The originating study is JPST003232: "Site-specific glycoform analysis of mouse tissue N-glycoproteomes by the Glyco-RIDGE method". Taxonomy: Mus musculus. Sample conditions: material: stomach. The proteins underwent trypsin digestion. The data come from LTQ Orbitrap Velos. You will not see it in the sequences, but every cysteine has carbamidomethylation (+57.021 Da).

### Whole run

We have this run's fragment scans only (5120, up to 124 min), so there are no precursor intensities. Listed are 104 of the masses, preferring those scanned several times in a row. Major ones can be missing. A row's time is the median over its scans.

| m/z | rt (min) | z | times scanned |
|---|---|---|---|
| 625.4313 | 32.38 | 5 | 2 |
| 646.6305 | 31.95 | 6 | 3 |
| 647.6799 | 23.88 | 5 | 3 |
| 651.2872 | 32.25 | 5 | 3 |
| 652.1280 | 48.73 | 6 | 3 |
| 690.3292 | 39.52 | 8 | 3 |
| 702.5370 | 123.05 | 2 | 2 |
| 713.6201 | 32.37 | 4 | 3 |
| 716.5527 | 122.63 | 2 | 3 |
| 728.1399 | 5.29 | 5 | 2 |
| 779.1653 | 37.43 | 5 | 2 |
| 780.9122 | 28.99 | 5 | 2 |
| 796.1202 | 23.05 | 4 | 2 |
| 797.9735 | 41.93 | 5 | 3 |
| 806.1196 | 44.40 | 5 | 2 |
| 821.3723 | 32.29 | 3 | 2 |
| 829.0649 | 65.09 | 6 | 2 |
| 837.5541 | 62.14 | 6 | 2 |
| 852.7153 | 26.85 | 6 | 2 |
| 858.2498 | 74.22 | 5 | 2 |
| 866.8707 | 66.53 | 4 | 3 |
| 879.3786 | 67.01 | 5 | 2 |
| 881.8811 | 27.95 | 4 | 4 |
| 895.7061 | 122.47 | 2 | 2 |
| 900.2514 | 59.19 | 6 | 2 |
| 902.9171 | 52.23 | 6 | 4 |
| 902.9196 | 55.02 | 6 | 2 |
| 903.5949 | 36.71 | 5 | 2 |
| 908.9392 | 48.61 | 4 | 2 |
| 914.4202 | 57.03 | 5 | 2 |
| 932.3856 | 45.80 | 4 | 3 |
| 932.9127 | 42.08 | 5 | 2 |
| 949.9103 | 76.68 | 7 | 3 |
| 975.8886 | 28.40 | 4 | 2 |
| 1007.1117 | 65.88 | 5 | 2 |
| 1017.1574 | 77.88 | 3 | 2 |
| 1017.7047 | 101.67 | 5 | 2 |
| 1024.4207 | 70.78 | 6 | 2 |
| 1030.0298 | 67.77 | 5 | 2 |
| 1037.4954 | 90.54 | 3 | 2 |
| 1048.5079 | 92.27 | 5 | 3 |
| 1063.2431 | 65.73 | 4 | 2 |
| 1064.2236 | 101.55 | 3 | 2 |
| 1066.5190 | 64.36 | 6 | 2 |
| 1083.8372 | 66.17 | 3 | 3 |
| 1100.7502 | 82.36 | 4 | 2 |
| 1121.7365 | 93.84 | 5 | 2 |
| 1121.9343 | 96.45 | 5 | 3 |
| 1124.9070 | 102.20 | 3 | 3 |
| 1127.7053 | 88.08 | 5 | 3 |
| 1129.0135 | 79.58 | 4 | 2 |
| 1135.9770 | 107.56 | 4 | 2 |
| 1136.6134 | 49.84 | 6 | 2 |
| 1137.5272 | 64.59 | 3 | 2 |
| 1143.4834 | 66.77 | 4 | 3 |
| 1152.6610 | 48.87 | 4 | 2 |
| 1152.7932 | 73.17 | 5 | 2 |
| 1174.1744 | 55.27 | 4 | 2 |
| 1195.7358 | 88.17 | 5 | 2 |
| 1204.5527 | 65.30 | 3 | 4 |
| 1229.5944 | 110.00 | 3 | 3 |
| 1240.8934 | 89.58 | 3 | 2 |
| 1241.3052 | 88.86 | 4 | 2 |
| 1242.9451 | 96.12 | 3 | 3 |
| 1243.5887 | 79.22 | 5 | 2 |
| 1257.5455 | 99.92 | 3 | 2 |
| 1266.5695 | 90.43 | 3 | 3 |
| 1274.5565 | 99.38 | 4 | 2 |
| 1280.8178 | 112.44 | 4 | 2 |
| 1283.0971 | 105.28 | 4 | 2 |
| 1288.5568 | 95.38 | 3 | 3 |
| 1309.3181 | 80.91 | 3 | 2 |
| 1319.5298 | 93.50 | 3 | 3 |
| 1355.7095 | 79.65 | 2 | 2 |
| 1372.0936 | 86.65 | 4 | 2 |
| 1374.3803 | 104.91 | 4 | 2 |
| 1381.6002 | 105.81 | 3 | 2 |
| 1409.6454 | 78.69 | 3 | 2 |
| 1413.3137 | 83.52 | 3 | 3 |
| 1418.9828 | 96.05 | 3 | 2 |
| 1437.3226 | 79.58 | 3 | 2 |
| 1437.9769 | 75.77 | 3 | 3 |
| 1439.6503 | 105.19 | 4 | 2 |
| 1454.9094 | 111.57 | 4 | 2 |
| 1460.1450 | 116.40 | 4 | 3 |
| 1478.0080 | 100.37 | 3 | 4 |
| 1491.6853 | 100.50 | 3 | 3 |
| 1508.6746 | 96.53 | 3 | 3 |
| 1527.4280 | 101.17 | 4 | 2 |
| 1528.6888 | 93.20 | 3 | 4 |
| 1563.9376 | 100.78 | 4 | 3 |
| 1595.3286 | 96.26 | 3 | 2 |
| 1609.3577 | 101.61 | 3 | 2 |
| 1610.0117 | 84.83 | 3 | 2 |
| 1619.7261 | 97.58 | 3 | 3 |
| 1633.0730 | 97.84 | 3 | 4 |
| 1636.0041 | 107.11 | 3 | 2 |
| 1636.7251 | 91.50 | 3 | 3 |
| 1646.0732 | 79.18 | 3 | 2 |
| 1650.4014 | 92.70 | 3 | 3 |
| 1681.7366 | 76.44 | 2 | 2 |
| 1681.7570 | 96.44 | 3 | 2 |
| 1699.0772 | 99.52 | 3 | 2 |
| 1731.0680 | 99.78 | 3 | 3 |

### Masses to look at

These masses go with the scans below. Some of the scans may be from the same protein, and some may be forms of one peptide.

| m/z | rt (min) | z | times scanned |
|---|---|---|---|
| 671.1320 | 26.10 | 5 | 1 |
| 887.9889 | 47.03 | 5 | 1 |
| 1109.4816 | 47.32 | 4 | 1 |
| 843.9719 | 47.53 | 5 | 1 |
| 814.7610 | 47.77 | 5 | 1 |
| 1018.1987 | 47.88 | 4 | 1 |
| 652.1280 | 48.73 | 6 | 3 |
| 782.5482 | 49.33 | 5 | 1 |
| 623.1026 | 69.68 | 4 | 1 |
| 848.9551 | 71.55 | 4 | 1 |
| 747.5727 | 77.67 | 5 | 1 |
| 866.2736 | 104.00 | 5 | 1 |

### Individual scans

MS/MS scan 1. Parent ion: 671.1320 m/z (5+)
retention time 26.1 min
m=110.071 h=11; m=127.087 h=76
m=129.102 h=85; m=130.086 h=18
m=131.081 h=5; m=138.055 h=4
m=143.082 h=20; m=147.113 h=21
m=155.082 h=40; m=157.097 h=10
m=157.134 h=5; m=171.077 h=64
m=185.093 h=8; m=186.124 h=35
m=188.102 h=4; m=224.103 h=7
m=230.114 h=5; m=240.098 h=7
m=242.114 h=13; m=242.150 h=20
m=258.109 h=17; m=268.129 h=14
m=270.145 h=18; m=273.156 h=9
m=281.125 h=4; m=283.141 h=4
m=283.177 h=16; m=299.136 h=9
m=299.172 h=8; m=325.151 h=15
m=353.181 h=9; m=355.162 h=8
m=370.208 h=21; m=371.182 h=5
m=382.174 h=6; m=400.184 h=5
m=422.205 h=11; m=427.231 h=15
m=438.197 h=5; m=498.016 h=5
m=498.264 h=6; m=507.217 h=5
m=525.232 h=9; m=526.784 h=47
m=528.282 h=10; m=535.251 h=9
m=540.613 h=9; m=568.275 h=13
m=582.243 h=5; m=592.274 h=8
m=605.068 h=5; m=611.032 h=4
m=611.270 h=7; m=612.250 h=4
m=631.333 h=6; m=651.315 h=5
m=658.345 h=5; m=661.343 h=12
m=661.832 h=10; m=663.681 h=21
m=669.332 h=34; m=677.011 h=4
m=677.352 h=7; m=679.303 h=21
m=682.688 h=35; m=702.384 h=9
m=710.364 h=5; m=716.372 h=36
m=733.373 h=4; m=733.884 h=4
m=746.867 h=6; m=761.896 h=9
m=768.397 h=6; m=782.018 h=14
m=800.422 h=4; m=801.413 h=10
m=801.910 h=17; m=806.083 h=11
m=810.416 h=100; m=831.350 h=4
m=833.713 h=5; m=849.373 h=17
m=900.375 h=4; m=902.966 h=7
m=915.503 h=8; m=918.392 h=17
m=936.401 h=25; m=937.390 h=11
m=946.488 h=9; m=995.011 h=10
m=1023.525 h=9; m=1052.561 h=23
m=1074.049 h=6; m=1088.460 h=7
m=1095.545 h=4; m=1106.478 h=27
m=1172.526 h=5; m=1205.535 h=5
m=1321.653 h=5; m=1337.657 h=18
Proposed sequence: GPP[+15.9949]GPP[+15.9949]GSP[+15.9949]GSP[+15.9949]GVTGPSGKPGKP[+15.9949]GDHGRP[+15.9949]GQSGLK - 70%
Protein: Collagen alpha-1(XII) chain (Col12a1, Q60847), if the peptide is right
Fragment annotation: 110.071 immonium H | 127.087 a2 | 129.102 y1-H2O | 130.086 y1-NH3 | 143.082 internal P[+15.9949]G-CO | 147.113 y1 | 155.082 b2 | 157.097 internal GV | 171.077 internal P[+15.9949]G | 185.093 internal PS | 186.124 internal GK | 224.103 internal GPS-H2O | 240.098 internal P[+15.9949]GS-H2O | 242.114 internal GPS | 242.150 internal KP[+15.9949] | 258.109 internal P[+15.9949]GS | 268.129 b3 | 270.145 internal P[+15.9949]GV | 273.156 internal SGK | 283.177 internal GKP | 299.136 internal P[+15.9949]GQ | 299.172 internal GKP[+15.9949] | 325.151 b4 | 355.162 internal PP[+15.9949]GS | 370.208 internal PSGK | 422.205 b5 | 438.197 internal P[+15.9949]GPP[+15.9949]G | 525.232 internal P[+15.9949]GPP[+15.9949]GS | 526.784 y10++ | 535.251 b6 | 540.613 y16+++ | 568.275 internal PGKP[+15.9949]GD | 592.274 b7 | 631.333 y19+++ | 651.315 a8 | 663.681 y20+++ | 669.332 y13++ | 679.303 b8 | 682.688 y21+++ | 702.384 y7 | 716.372 y22+++ | 733.373 y14++ | 761.896 y15++ | 768.397 y24+++ | 801.413 y16-H2O++ | 801.910 y16-NH3++ | 806.083 y25+++ | 810.416 y16++ | 849.373 b10 | 902.966 y18++ | 915.503 y9 | 918.392 b11-H2O | 936.401 b11 | 946.488 y19++ | 995.011 y20++ | 1023.525 y21++ | 1052.561 y10 | 1074.049 y22++ | 1088.460 b13-H2O | 1106.478 b13 | 1205.535 b14 | 1337.657 y13

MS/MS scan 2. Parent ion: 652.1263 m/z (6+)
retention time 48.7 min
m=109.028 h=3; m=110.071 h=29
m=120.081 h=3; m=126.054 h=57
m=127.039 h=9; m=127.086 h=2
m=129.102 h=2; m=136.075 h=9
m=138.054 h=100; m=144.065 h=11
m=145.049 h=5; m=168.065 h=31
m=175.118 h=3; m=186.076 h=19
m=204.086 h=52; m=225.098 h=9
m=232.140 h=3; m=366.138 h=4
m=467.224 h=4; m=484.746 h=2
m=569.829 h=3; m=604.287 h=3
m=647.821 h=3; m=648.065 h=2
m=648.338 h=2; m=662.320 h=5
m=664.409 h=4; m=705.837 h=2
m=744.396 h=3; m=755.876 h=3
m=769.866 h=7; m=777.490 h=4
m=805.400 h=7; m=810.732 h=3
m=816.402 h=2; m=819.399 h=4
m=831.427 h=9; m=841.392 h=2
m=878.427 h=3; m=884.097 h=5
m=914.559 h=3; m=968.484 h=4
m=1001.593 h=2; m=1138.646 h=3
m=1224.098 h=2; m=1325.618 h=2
Proposed sequence: HSIEHFNN[+1460.5288]NTDHSHLFTLRK - 90%
Protein: Kininogen-1 (Kng1, O08677)
Fragment annotation: 110.071 immonium H | 120.081 immonium F | 129.102 y1-H2O | 138.054 HexNAc fragment | 144.065 HexNAc fragment | 168.065 HexNAc-2H2O | 186.076 HexNAc-H2O | 204.086 HexNAc | 225.098 b2 | 366.138 HexHexNAc | 467.224 b4 | 569.829 y9++ | 604.287 b5 | 664.409 y5 | 777.490 y6 | 816.402 Y0+++ | 884.097 Y1+++ | 914.559 y7 | 1001.593 y8 | 1138.646 y9 | 1224.098 Y0++ | 1325.618 Y1++

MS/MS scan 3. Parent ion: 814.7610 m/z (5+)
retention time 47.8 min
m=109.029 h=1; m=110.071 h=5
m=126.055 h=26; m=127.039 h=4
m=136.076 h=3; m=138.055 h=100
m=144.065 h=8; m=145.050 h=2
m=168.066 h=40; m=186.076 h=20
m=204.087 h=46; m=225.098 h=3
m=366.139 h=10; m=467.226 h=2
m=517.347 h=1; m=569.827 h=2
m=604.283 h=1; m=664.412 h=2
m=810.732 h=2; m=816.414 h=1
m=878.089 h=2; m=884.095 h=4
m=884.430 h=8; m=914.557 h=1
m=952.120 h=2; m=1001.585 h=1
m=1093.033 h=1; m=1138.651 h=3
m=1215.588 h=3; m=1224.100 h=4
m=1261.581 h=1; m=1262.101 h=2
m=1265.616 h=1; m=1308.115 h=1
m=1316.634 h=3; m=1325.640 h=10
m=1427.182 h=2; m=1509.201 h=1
Proposed sequence: HSIEHFNN[+1622.5816]NTDHSHLFTLRK - 90%
Protein: Kininogen-1 (Kng1, O08677)
Fragment annotation: 110.071 immonium H | 138.055 HexNAc fragment | 144.065 HexNAc fragment | 168.066 HexNAc-2H2O | 186.076 HexNAc-H2O | 204.087 HexNAc | 225.098 b2 | 366.139 HexHexNAc | 467.226 b4 | 517.347 y4 | 569.827 y9++ | 604.283 b5 | 664.412 y5 | 816.414 Y0+++ | 884.095 Y1+++ | 884.430 Y1+++ isotope | 914.557 y7 | 1001.585 y8 | 1138.651 y9 | 1224.100 Y0++ | 1325.640 Y1++ | 1427.182 Y2++

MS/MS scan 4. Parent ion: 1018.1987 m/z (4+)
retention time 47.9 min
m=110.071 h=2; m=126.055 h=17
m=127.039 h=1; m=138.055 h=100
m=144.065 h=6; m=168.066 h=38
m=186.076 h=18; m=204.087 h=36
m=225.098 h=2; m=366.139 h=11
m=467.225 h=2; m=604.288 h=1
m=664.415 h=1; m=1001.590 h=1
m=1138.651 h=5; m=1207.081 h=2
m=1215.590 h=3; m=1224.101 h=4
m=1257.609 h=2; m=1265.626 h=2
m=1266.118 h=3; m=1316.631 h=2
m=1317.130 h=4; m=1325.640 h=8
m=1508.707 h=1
Proposed sequence: HSIEHFNN[+1622.5816]NTDHSHLFTLRK - 90%
Protein: Kininogen-1 (Kng1, O08677)
Fragment annotation: 110.071 immonium H | 138.055 HexNAc fragment | 144.065 HexNAc fragment | 168.066 HexNAc-2H2O | 186.076 HexNAc-H2O | 204.087 HexNAc | 225.098 b2 | 366.139 HexHexNAc | 467.225 b4 | 604.288 b5 | 664.415 y5 | 1001.590 y8 | 1138.651 y9 | 1224.101 Y0++ | 1325.640 Y1++

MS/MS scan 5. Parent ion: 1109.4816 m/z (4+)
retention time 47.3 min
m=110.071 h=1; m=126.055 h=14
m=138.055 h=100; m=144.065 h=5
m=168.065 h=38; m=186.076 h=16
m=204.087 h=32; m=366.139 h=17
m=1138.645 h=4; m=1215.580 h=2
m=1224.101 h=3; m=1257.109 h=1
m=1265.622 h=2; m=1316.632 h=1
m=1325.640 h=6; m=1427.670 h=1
Proposed sequence: no confident match

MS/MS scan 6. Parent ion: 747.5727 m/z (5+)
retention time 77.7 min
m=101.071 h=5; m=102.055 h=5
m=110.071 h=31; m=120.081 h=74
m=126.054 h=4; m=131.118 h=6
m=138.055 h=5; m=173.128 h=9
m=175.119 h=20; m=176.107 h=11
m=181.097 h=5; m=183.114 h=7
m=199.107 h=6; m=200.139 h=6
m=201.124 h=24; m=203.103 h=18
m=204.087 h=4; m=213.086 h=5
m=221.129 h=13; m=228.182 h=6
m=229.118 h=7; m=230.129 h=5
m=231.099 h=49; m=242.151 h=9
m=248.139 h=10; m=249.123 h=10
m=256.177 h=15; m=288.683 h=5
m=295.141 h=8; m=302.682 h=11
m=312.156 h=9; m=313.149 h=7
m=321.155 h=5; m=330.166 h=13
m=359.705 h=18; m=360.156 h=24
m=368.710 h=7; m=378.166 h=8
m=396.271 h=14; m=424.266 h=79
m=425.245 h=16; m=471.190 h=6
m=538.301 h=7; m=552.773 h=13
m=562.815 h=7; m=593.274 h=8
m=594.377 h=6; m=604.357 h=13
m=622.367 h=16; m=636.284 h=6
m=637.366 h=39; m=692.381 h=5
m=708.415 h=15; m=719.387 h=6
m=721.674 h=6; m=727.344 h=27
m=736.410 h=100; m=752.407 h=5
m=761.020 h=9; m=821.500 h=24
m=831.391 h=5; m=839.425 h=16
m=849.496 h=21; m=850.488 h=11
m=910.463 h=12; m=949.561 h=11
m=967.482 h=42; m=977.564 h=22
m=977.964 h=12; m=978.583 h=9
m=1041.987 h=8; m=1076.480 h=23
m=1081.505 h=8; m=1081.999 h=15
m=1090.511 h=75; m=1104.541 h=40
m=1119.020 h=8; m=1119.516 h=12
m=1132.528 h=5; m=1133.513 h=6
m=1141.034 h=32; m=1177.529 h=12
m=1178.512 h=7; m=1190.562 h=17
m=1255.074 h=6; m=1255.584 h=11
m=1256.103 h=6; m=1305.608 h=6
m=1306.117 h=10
Proposed sequence: RVPAPTNLQFTEVTPESFRGTWDHGASDVSLYR - 99%
Protein: Collagen alpha-1(XII) chain (Col12a1, Q60847)
Fragment annotation: 101.071 immonium Q | 102.055 immonium E | 110.071 immonium H | 120.081 b2-NH3++ | 173.128 internal VT-CO | 175.119 y1 | 181.097 internal PT-H2O | 183.114 internal VT-H2O | 199.107 internal PT | 201.124 internal VT | 203.103 internal TE-CO | 213.086 internal TE-H2O | 221.129 internal FT-CO | 228.182 a2 | 229.118 internal EV | 231.099 internal TE | 242.151 internal LQ | 249.123 internal FT | 256.177 b2 | 295.141 internal PTN-H2O | 302.682 b6-H2O++ | 312.156 internal TEV-H2O | 313.149 internal PTN | 321.155 y2-NH3 | 330.166 internal TEV | 359.705 b7-H2O++ | 360.156 internal FTE-H2O | 368.710 b7++ | 378.166 internal FTE | 396.271 a4 | 424.266 b4 | 425.245 b8++ | 538.301 y4 | 552.773 y10++ | 562.815 b10++ | 604.357 b6-H2O | 622.367 b6 | 637.366 y5 | 708.415 a7 | 719.387 b7-NH3 | 727.344 y19+++ | 736.410 b7 | 761.020 y20+++ | 821.500 a8 | 839.425 y7 | 849.496 b8 | 910.463 y8 | 949.561 a9 | 967.482 y9 | 977.564 b9 | 1041.987 y18++ | 1081.505 y19-H2O++ | 1081.999 y19-NH3++ | 1090.511 y19++ | 1104.541 y10 | 1132.528 y20-NH3++ | 1141.034 y20++ | 1190.562 y21++ | 1255.074 y22++ | 1255.584 y22++ isotope | 1305.608 y23++ | 1306.117 y23++ isotope

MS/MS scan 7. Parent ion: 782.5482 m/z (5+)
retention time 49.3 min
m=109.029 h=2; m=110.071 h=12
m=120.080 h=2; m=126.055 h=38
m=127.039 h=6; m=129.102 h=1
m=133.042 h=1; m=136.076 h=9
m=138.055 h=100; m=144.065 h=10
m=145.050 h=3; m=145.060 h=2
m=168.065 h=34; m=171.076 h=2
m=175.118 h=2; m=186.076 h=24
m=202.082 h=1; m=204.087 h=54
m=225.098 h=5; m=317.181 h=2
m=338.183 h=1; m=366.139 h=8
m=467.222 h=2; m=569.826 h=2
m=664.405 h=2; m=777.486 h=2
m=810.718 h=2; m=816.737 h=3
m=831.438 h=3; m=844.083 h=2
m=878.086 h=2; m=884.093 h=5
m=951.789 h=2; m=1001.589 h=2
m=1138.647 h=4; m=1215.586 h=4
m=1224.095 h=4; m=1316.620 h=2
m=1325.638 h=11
Proposed sequence: HSIEHFNN[+1460.5288]NTDHSHLFTLRK at M+1 - 90%
Protein: Kininogen-1 (Kng1, O08677)
Fragment annotation: 110.071 immonium H | 120.080 immonium F | 129.102 y1-H2O | 138.055 HexNAc fragment | 144.065 HexNAc fragment | 168.065 HexNAc-2H2O | 186.076 HexNAc-H2O | 204.087 HexNAc | 225.098 b2 | 338.183 b3 | 366.139 HexHexNAc | 467.222 b4 | 569.826 y9++ | 664.405 y5 | 777.486 y6 | 884.093 Y1+++ | 951.789 Y2+++ | 1001.589 y8 | 1138.647 y9 | 1224.095 Y0++ | 1325.638 Y1++

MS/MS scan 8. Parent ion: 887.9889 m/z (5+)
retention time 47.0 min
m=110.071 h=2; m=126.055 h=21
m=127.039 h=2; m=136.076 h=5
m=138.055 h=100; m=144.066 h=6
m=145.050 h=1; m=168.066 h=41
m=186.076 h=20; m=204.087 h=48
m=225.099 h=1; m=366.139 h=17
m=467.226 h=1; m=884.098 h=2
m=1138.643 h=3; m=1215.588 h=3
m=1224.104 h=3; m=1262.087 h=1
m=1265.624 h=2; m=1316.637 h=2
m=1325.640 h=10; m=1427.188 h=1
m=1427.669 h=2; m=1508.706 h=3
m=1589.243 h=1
Proposed sequence: none found

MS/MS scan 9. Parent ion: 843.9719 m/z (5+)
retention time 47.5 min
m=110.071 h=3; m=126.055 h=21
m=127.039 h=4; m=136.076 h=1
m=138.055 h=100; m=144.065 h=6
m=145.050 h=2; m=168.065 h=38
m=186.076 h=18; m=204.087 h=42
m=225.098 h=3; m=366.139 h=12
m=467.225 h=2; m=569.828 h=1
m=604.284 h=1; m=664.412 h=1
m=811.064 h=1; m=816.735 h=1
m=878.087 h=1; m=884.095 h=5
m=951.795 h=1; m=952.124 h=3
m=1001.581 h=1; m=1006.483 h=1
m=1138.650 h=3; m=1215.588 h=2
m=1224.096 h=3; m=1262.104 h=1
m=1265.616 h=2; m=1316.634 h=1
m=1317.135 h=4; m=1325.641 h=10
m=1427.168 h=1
Proposed sequence: HSIEHFNNNTDHSHLFTLRK carrying about 1769 Da of N-glycan of unsettled composition - 90%
Protein: Kininogen-1 (Kng1, O08677)
Fragment annotation: 110.071 immonium H | 138.055 HexNAc fragment | 144.065 HexNAc fragment | 168.065 HexNAc-2H2O | 186.076 HexNAc-H2O | 204.087 HexNAc | 225.098 b2 | 366.139 HexHexNAc | 467.225 b4 | 569.828 y9++ | 604.284 b5 | 664.412 y5 | 884.095 Y1+++ | 951.795 Y2+++ | 952.124 Y2+++ isotope | 1001.581 y8 | 1138.650 y9 | 1224.096 Y0++ | 1325.641 Y1++

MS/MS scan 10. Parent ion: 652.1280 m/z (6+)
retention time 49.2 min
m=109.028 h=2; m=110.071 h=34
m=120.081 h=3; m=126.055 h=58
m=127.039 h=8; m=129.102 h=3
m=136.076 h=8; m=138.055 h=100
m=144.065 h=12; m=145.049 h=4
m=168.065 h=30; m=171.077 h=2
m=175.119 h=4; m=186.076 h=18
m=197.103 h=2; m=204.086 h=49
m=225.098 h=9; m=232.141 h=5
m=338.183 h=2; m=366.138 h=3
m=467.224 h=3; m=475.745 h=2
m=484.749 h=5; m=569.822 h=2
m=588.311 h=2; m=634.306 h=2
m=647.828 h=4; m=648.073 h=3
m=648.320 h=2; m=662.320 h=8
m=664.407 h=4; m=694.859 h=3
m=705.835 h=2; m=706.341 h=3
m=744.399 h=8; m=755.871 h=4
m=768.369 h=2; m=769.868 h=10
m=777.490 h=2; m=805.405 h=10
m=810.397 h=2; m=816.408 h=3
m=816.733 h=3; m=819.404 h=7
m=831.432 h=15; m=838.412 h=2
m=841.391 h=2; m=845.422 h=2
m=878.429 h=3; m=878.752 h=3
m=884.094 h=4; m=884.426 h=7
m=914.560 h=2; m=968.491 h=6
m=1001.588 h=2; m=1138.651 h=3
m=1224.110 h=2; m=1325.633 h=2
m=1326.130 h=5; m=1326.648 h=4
Proposed sequence: HSIEHFNN[+1460.5288]NTDHSHLFTLRK - 90%
Protein: Kininogen-1 (Kng1, O08677)
Fragment annotation: 110.071 immonium H | 120.081 immonium F | 129.102 y1-H2O | 138.055 HexNAc fragment | 144.065 HexNAc fragment | 168.065 HexNAc-2H2O | 186.076 HexNAc-H2O | 197.103 a2 | 204.086 HexNAc | 225.098 b2 | 338.183 b3 | 366.138 HexHexNAc | 467.224 b4 | 569.822 y9++ | 664.407 y5 | 777.490 y6 | 816.408 Y0+++ | 884.094 Y1+++ | 884.426 Y1+++ isotope | 914.560 y7 | 1001.588 y8 | 1138.651 y9 | 1224.110 Y0++ | 1325.633 Y1++ | 1326.130 Y1++ isotope

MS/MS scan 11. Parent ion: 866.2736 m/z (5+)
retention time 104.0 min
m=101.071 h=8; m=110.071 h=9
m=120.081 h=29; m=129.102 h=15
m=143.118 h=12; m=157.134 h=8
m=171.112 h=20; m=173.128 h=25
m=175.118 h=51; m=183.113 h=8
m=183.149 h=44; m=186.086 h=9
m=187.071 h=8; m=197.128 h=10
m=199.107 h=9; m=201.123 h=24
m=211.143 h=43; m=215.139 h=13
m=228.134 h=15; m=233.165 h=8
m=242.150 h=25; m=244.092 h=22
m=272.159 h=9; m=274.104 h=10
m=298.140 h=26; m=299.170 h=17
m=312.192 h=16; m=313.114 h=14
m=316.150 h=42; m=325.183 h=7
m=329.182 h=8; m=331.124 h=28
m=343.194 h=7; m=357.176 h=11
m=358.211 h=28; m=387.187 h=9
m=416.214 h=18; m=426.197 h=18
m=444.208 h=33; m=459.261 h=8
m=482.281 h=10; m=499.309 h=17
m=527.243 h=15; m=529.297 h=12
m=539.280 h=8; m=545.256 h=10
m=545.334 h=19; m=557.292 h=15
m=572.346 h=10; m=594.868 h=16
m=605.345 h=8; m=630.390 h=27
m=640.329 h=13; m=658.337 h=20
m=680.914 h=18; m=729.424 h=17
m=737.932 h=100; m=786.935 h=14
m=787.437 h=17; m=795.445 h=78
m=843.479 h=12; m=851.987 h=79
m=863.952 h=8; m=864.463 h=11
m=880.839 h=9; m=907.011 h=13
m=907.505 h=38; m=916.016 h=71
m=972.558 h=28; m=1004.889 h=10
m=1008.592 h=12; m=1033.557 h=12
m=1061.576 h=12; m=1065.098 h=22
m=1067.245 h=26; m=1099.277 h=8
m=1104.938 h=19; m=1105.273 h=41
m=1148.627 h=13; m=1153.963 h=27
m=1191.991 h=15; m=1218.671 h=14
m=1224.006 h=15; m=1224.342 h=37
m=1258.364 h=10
Proposed sequence: LSDAGITPLFLTSQEDRQLINALQIN[+0.9840]NTAVGHALVLPARR - 90%; or LSDAGITPLFLTSQEDRQLINALQINN[+0.9840]TAVGHALVLPARR - 10%
Same sequence; the site is what is uncertain.
Protein: Collagen alpha-3(VI) chain (Col6a3, E9PWQ3)
Fragment annotation (top candidate): 101.071 immonium Q | 110.071 immonium H | 120.081 immonium F | 143.118 internal GI-CO | 171.112 internal GI | 173.128 a2 | 175.118 y1 | 183.113 b2-H2O | 183.149 internal PL-CO | 186.086 internal NA | 187.071 internal DA | 197.128 internal IT-H2O | 199.107 internal TP | 201.123 b2 | 211.143 internal PL | 215.139 internal IT | 228.134 internal IN | 242.150 internal QL | 244.092 internal DAG | 272.159 internal GIT | 274.104 internal SDA | 298.140 b3-H2O | 299.170 internal INA | 312.192 internal ITP | 313.114 internal N[+0.9840]NT-H2O | 316.150 b3 | 329.182 internal TAVG | 331.124 internal N[+0.9840]NT | 343.194 internal AGIT | 357.176 internal QIN[+0.9840] | 358.211 internal PLF | 387.187 b4 | 416.214 a5 | 426.197 b5-H2O | 444.208 b5 | 459.261 internal TPLF | 482.281 y4-NH3 | 499.309 y4 | 529.297 a6 | 539.280 b6-H2O | 545.334 y10++ | 557.292 b6 | 572.346 internal PLFLT | 594.868 y11++ | 630.390 y12++ | 640.329 b7-H2O | 658.337 b7 | 680.914 y13++ | 729.424 y14-NH3++ | 737.932 y14++ | 786.935 y15-NH3++ | 787.437 y15-NH3++ isotope | 795.445 y15++ | 843.479 y16-NH3++ | 851.987 y16++ | 907.011 y17-H2O++ | 907.505 y17-NH3++ | 916.016 y17++ | 972.558 y18++ | 1033.557 y28+++ | 1065.098 y20++ | 1067.245 y29+++ | 1104.938 y30+++ | 1105.273 y30+++ isotope | 1153.963 y31+++ | 1224.006 y33+++ | 1224.342 y33+++ isotope

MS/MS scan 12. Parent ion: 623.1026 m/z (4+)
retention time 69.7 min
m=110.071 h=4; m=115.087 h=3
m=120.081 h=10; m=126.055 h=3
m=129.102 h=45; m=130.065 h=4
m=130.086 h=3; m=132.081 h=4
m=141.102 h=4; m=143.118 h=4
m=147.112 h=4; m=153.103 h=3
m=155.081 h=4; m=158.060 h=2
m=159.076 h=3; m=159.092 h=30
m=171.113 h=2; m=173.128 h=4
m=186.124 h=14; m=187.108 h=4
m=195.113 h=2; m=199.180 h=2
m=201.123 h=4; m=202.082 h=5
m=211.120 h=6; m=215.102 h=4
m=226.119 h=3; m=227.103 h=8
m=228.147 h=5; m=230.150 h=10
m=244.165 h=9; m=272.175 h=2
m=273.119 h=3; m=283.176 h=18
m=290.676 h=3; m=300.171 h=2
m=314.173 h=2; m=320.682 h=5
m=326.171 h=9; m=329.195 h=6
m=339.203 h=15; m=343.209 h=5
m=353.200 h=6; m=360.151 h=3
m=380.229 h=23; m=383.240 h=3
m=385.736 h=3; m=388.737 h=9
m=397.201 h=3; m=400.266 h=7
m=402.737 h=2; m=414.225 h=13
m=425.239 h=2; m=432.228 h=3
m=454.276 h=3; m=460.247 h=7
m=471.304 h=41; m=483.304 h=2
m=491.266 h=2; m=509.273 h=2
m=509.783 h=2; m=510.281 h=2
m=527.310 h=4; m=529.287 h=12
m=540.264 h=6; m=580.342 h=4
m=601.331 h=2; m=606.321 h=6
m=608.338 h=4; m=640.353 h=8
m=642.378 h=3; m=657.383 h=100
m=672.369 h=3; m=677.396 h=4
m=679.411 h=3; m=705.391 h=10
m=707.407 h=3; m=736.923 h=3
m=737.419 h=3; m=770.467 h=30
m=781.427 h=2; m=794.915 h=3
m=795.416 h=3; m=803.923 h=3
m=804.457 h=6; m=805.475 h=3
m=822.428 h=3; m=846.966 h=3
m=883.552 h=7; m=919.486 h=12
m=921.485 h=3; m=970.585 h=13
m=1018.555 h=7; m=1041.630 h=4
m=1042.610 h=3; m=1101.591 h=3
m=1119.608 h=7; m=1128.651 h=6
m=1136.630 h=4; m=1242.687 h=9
Proposed sequence: PPGKPEVVDVTKNSASLIWARPK - 99%
Protein: Titin (Ttn, A2ASS6)
Fragment annotation: 129.102 y1-H2O | 130.086 y1-NH3 | 147.112 y1 | 155.081 internal PG | 159.076 internal SA | 159.092 immonium W | 173.128 internal VT-CO | 186.124 internal GK | 187.108 internal VD-CO | 195.113 b2 | 201.123 internal VT | 202.082 internal NS | 215.102 internal VD | 227.103 internal PE | 228.147 internal AR | 230.150 internal TK | 244.165 y2 | 272.175 internal IW-CO | 273.119 internal NSA | 283.176 internal PGK | 300.171 internal IW | 314.173 internal VVD | 320.682 y5-NH3++ | 326.171 internal PEV | 329.195 y5++ | 353.200 b7++ | 360.151 internal NSAS | 380.229 b4 | 383.240 y3-NH3 | 385.736 y6++ | 400.266 y3 | 402.737 b8++ | 414.225 internal WAR | 425.239 internal PEVV | 454.276 y4-NH3 | 460.247 b9++ | 471.304 y4 | 509.273 internal PGKPE | 509.783 b10++ | 510.281 b10++ isotope | 527.310 internal IWAR | 540.264 internal PEVVD | 606.321 b6 | 608.338 internal PGKPEV | 640.353 y5-NH3 | 657.383 y5 | 672.369 b13-H2O++ | 677.396 a7 | 705.391 b7 | 770.467 y6 | 794.915 b16-H2O++ | 795.416 b16-NH3++ | 803.923 b16++ | 804.457 b8 | 883.552 y7 | 919.486 b9 | 970.585 y8 | 1018.555 b10 | 1041.630 y9 | 1101.591 b11-H2O | 1119.608 b11 | 1128.651 y10 | 1242.687 y11

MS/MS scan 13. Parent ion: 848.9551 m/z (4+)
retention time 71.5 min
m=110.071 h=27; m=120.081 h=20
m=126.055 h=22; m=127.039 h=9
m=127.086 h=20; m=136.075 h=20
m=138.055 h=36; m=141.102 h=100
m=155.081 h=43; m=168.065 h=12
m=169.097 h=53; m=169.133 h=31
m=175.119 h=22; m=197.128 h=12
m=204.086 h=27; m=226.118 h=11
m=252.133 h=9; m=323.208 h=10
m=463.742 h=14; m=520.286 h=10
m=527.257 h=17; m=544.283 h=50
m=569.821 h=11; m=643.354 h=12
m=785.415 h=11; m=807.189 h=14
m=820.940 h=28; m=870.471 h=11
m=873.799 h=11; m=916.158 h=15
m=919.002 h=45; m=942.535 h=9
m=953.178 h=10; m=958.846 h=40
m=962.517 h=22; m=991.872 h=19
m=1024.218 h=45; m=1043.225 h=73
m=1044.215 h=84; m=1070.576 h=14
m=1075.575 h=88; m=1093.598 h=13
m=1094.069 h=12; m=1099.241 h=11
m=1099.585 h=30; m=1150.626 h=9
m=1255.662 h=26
Proposed sequence: PAPGPVQQYRIVYSPVAGTRPSESIVVPGNTR - 99%
Protein: Collagen alpha-1(XII) chain (Col12a1, Q60847)
Fragment annotation: 127.086 internal PG-CO | 136.075 immonium Y | 141.102 a2 | 155.081 internal PG | 169.097 b2 | 169.133 internal PV-CO | 175.119 y1 | 197.128 internal PV | 226.118 internal APG | 252.133 internal PGP | 527.257 y5-NH3 | 544.283 y5 | 643.354 y6 | 785.415 y15++ | 820.940 y16++ | 870.471 y17++ | 916.158 y25+++ | 919.002 y18++ | 942.535 y9 | 958.846 y26+++ | 962.517 y19++ | 991.872 y27+++ | 1024.218 y28+++ | 1043.225 y29+++ | 1075.575 y30+++ | 1255.662 y12

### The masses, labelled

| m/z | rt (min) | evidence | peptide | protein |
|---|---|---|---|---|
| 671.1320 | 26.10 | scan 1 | GPP[+15.9949]GPP[+15.9949]GSP[+15.9949]GSP[+15.9949]GVTGPSGKPGKP[+15.9949]GDHGRP[+15.9949]GQSGLK (uncertain) | Col12a1, if the peptide is right |
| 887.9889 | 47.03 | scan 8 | unknown | - |
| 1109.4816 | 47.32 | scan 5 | unknown | - |
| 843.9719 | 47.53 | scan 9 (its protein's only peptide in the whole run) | HSIEHFNNNTDHSHLFTLRK plus an N-glycan near 1769 Da; its composition is open | Kng1 (rests on one peptide) |
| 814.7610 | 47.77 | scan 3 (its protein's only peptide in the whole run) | HSIEHFNN[+1622.5816]NTDHSHLFTLRK | Kng1 (rests on one peptide) |
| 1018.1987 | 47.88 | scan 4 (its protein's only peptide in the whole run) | HSIEHFNN[+1622.5816]NTDHSHLFTLRK | Kng1 (rests on one peptide) |
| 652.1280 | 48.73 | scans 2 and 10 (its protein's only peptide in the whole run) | HSIEHFNN[+1460.5288]NTDHSHLFTLRK | Kng1 (rests on one peptide) |
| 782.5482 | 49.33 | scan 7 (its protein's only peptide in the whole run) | HSIEHFNN[+1460.5288]NTDHSHLFTLRK at M+1 | Kng1 (rests on one peptide) |
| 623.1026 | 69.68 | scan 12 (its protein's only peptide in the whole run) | PPGKPEVVDVTKNSASLIWARPK | Ttn (rests on one peptide) |
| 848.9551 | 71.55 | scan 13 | PAPGPVQQYRIVYSPVAGTRPSESIVVPGNTR | Col12a1 |
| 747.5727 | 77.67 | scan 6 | RVPAPTNLQFTEVTPESFRGTWDHGASDVSLYR | Col12a1 |
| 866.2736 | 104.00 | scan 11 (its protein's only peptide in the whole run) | LSDAGITPLFLTSQEDRQLINALQIN[+0.9840]NTAVGHALVLPARR (site uncertain) | Col6a3 (rests on one peptide) |

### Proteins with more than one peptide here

- Scans 6 and 13: 2 peptides of Collagen alpha-1(XII) chain (Col12a1, Q60847). These scans cover residues 1654-1686 and 1958-1989 of its 3120 residues. Scan 1 may belong here too.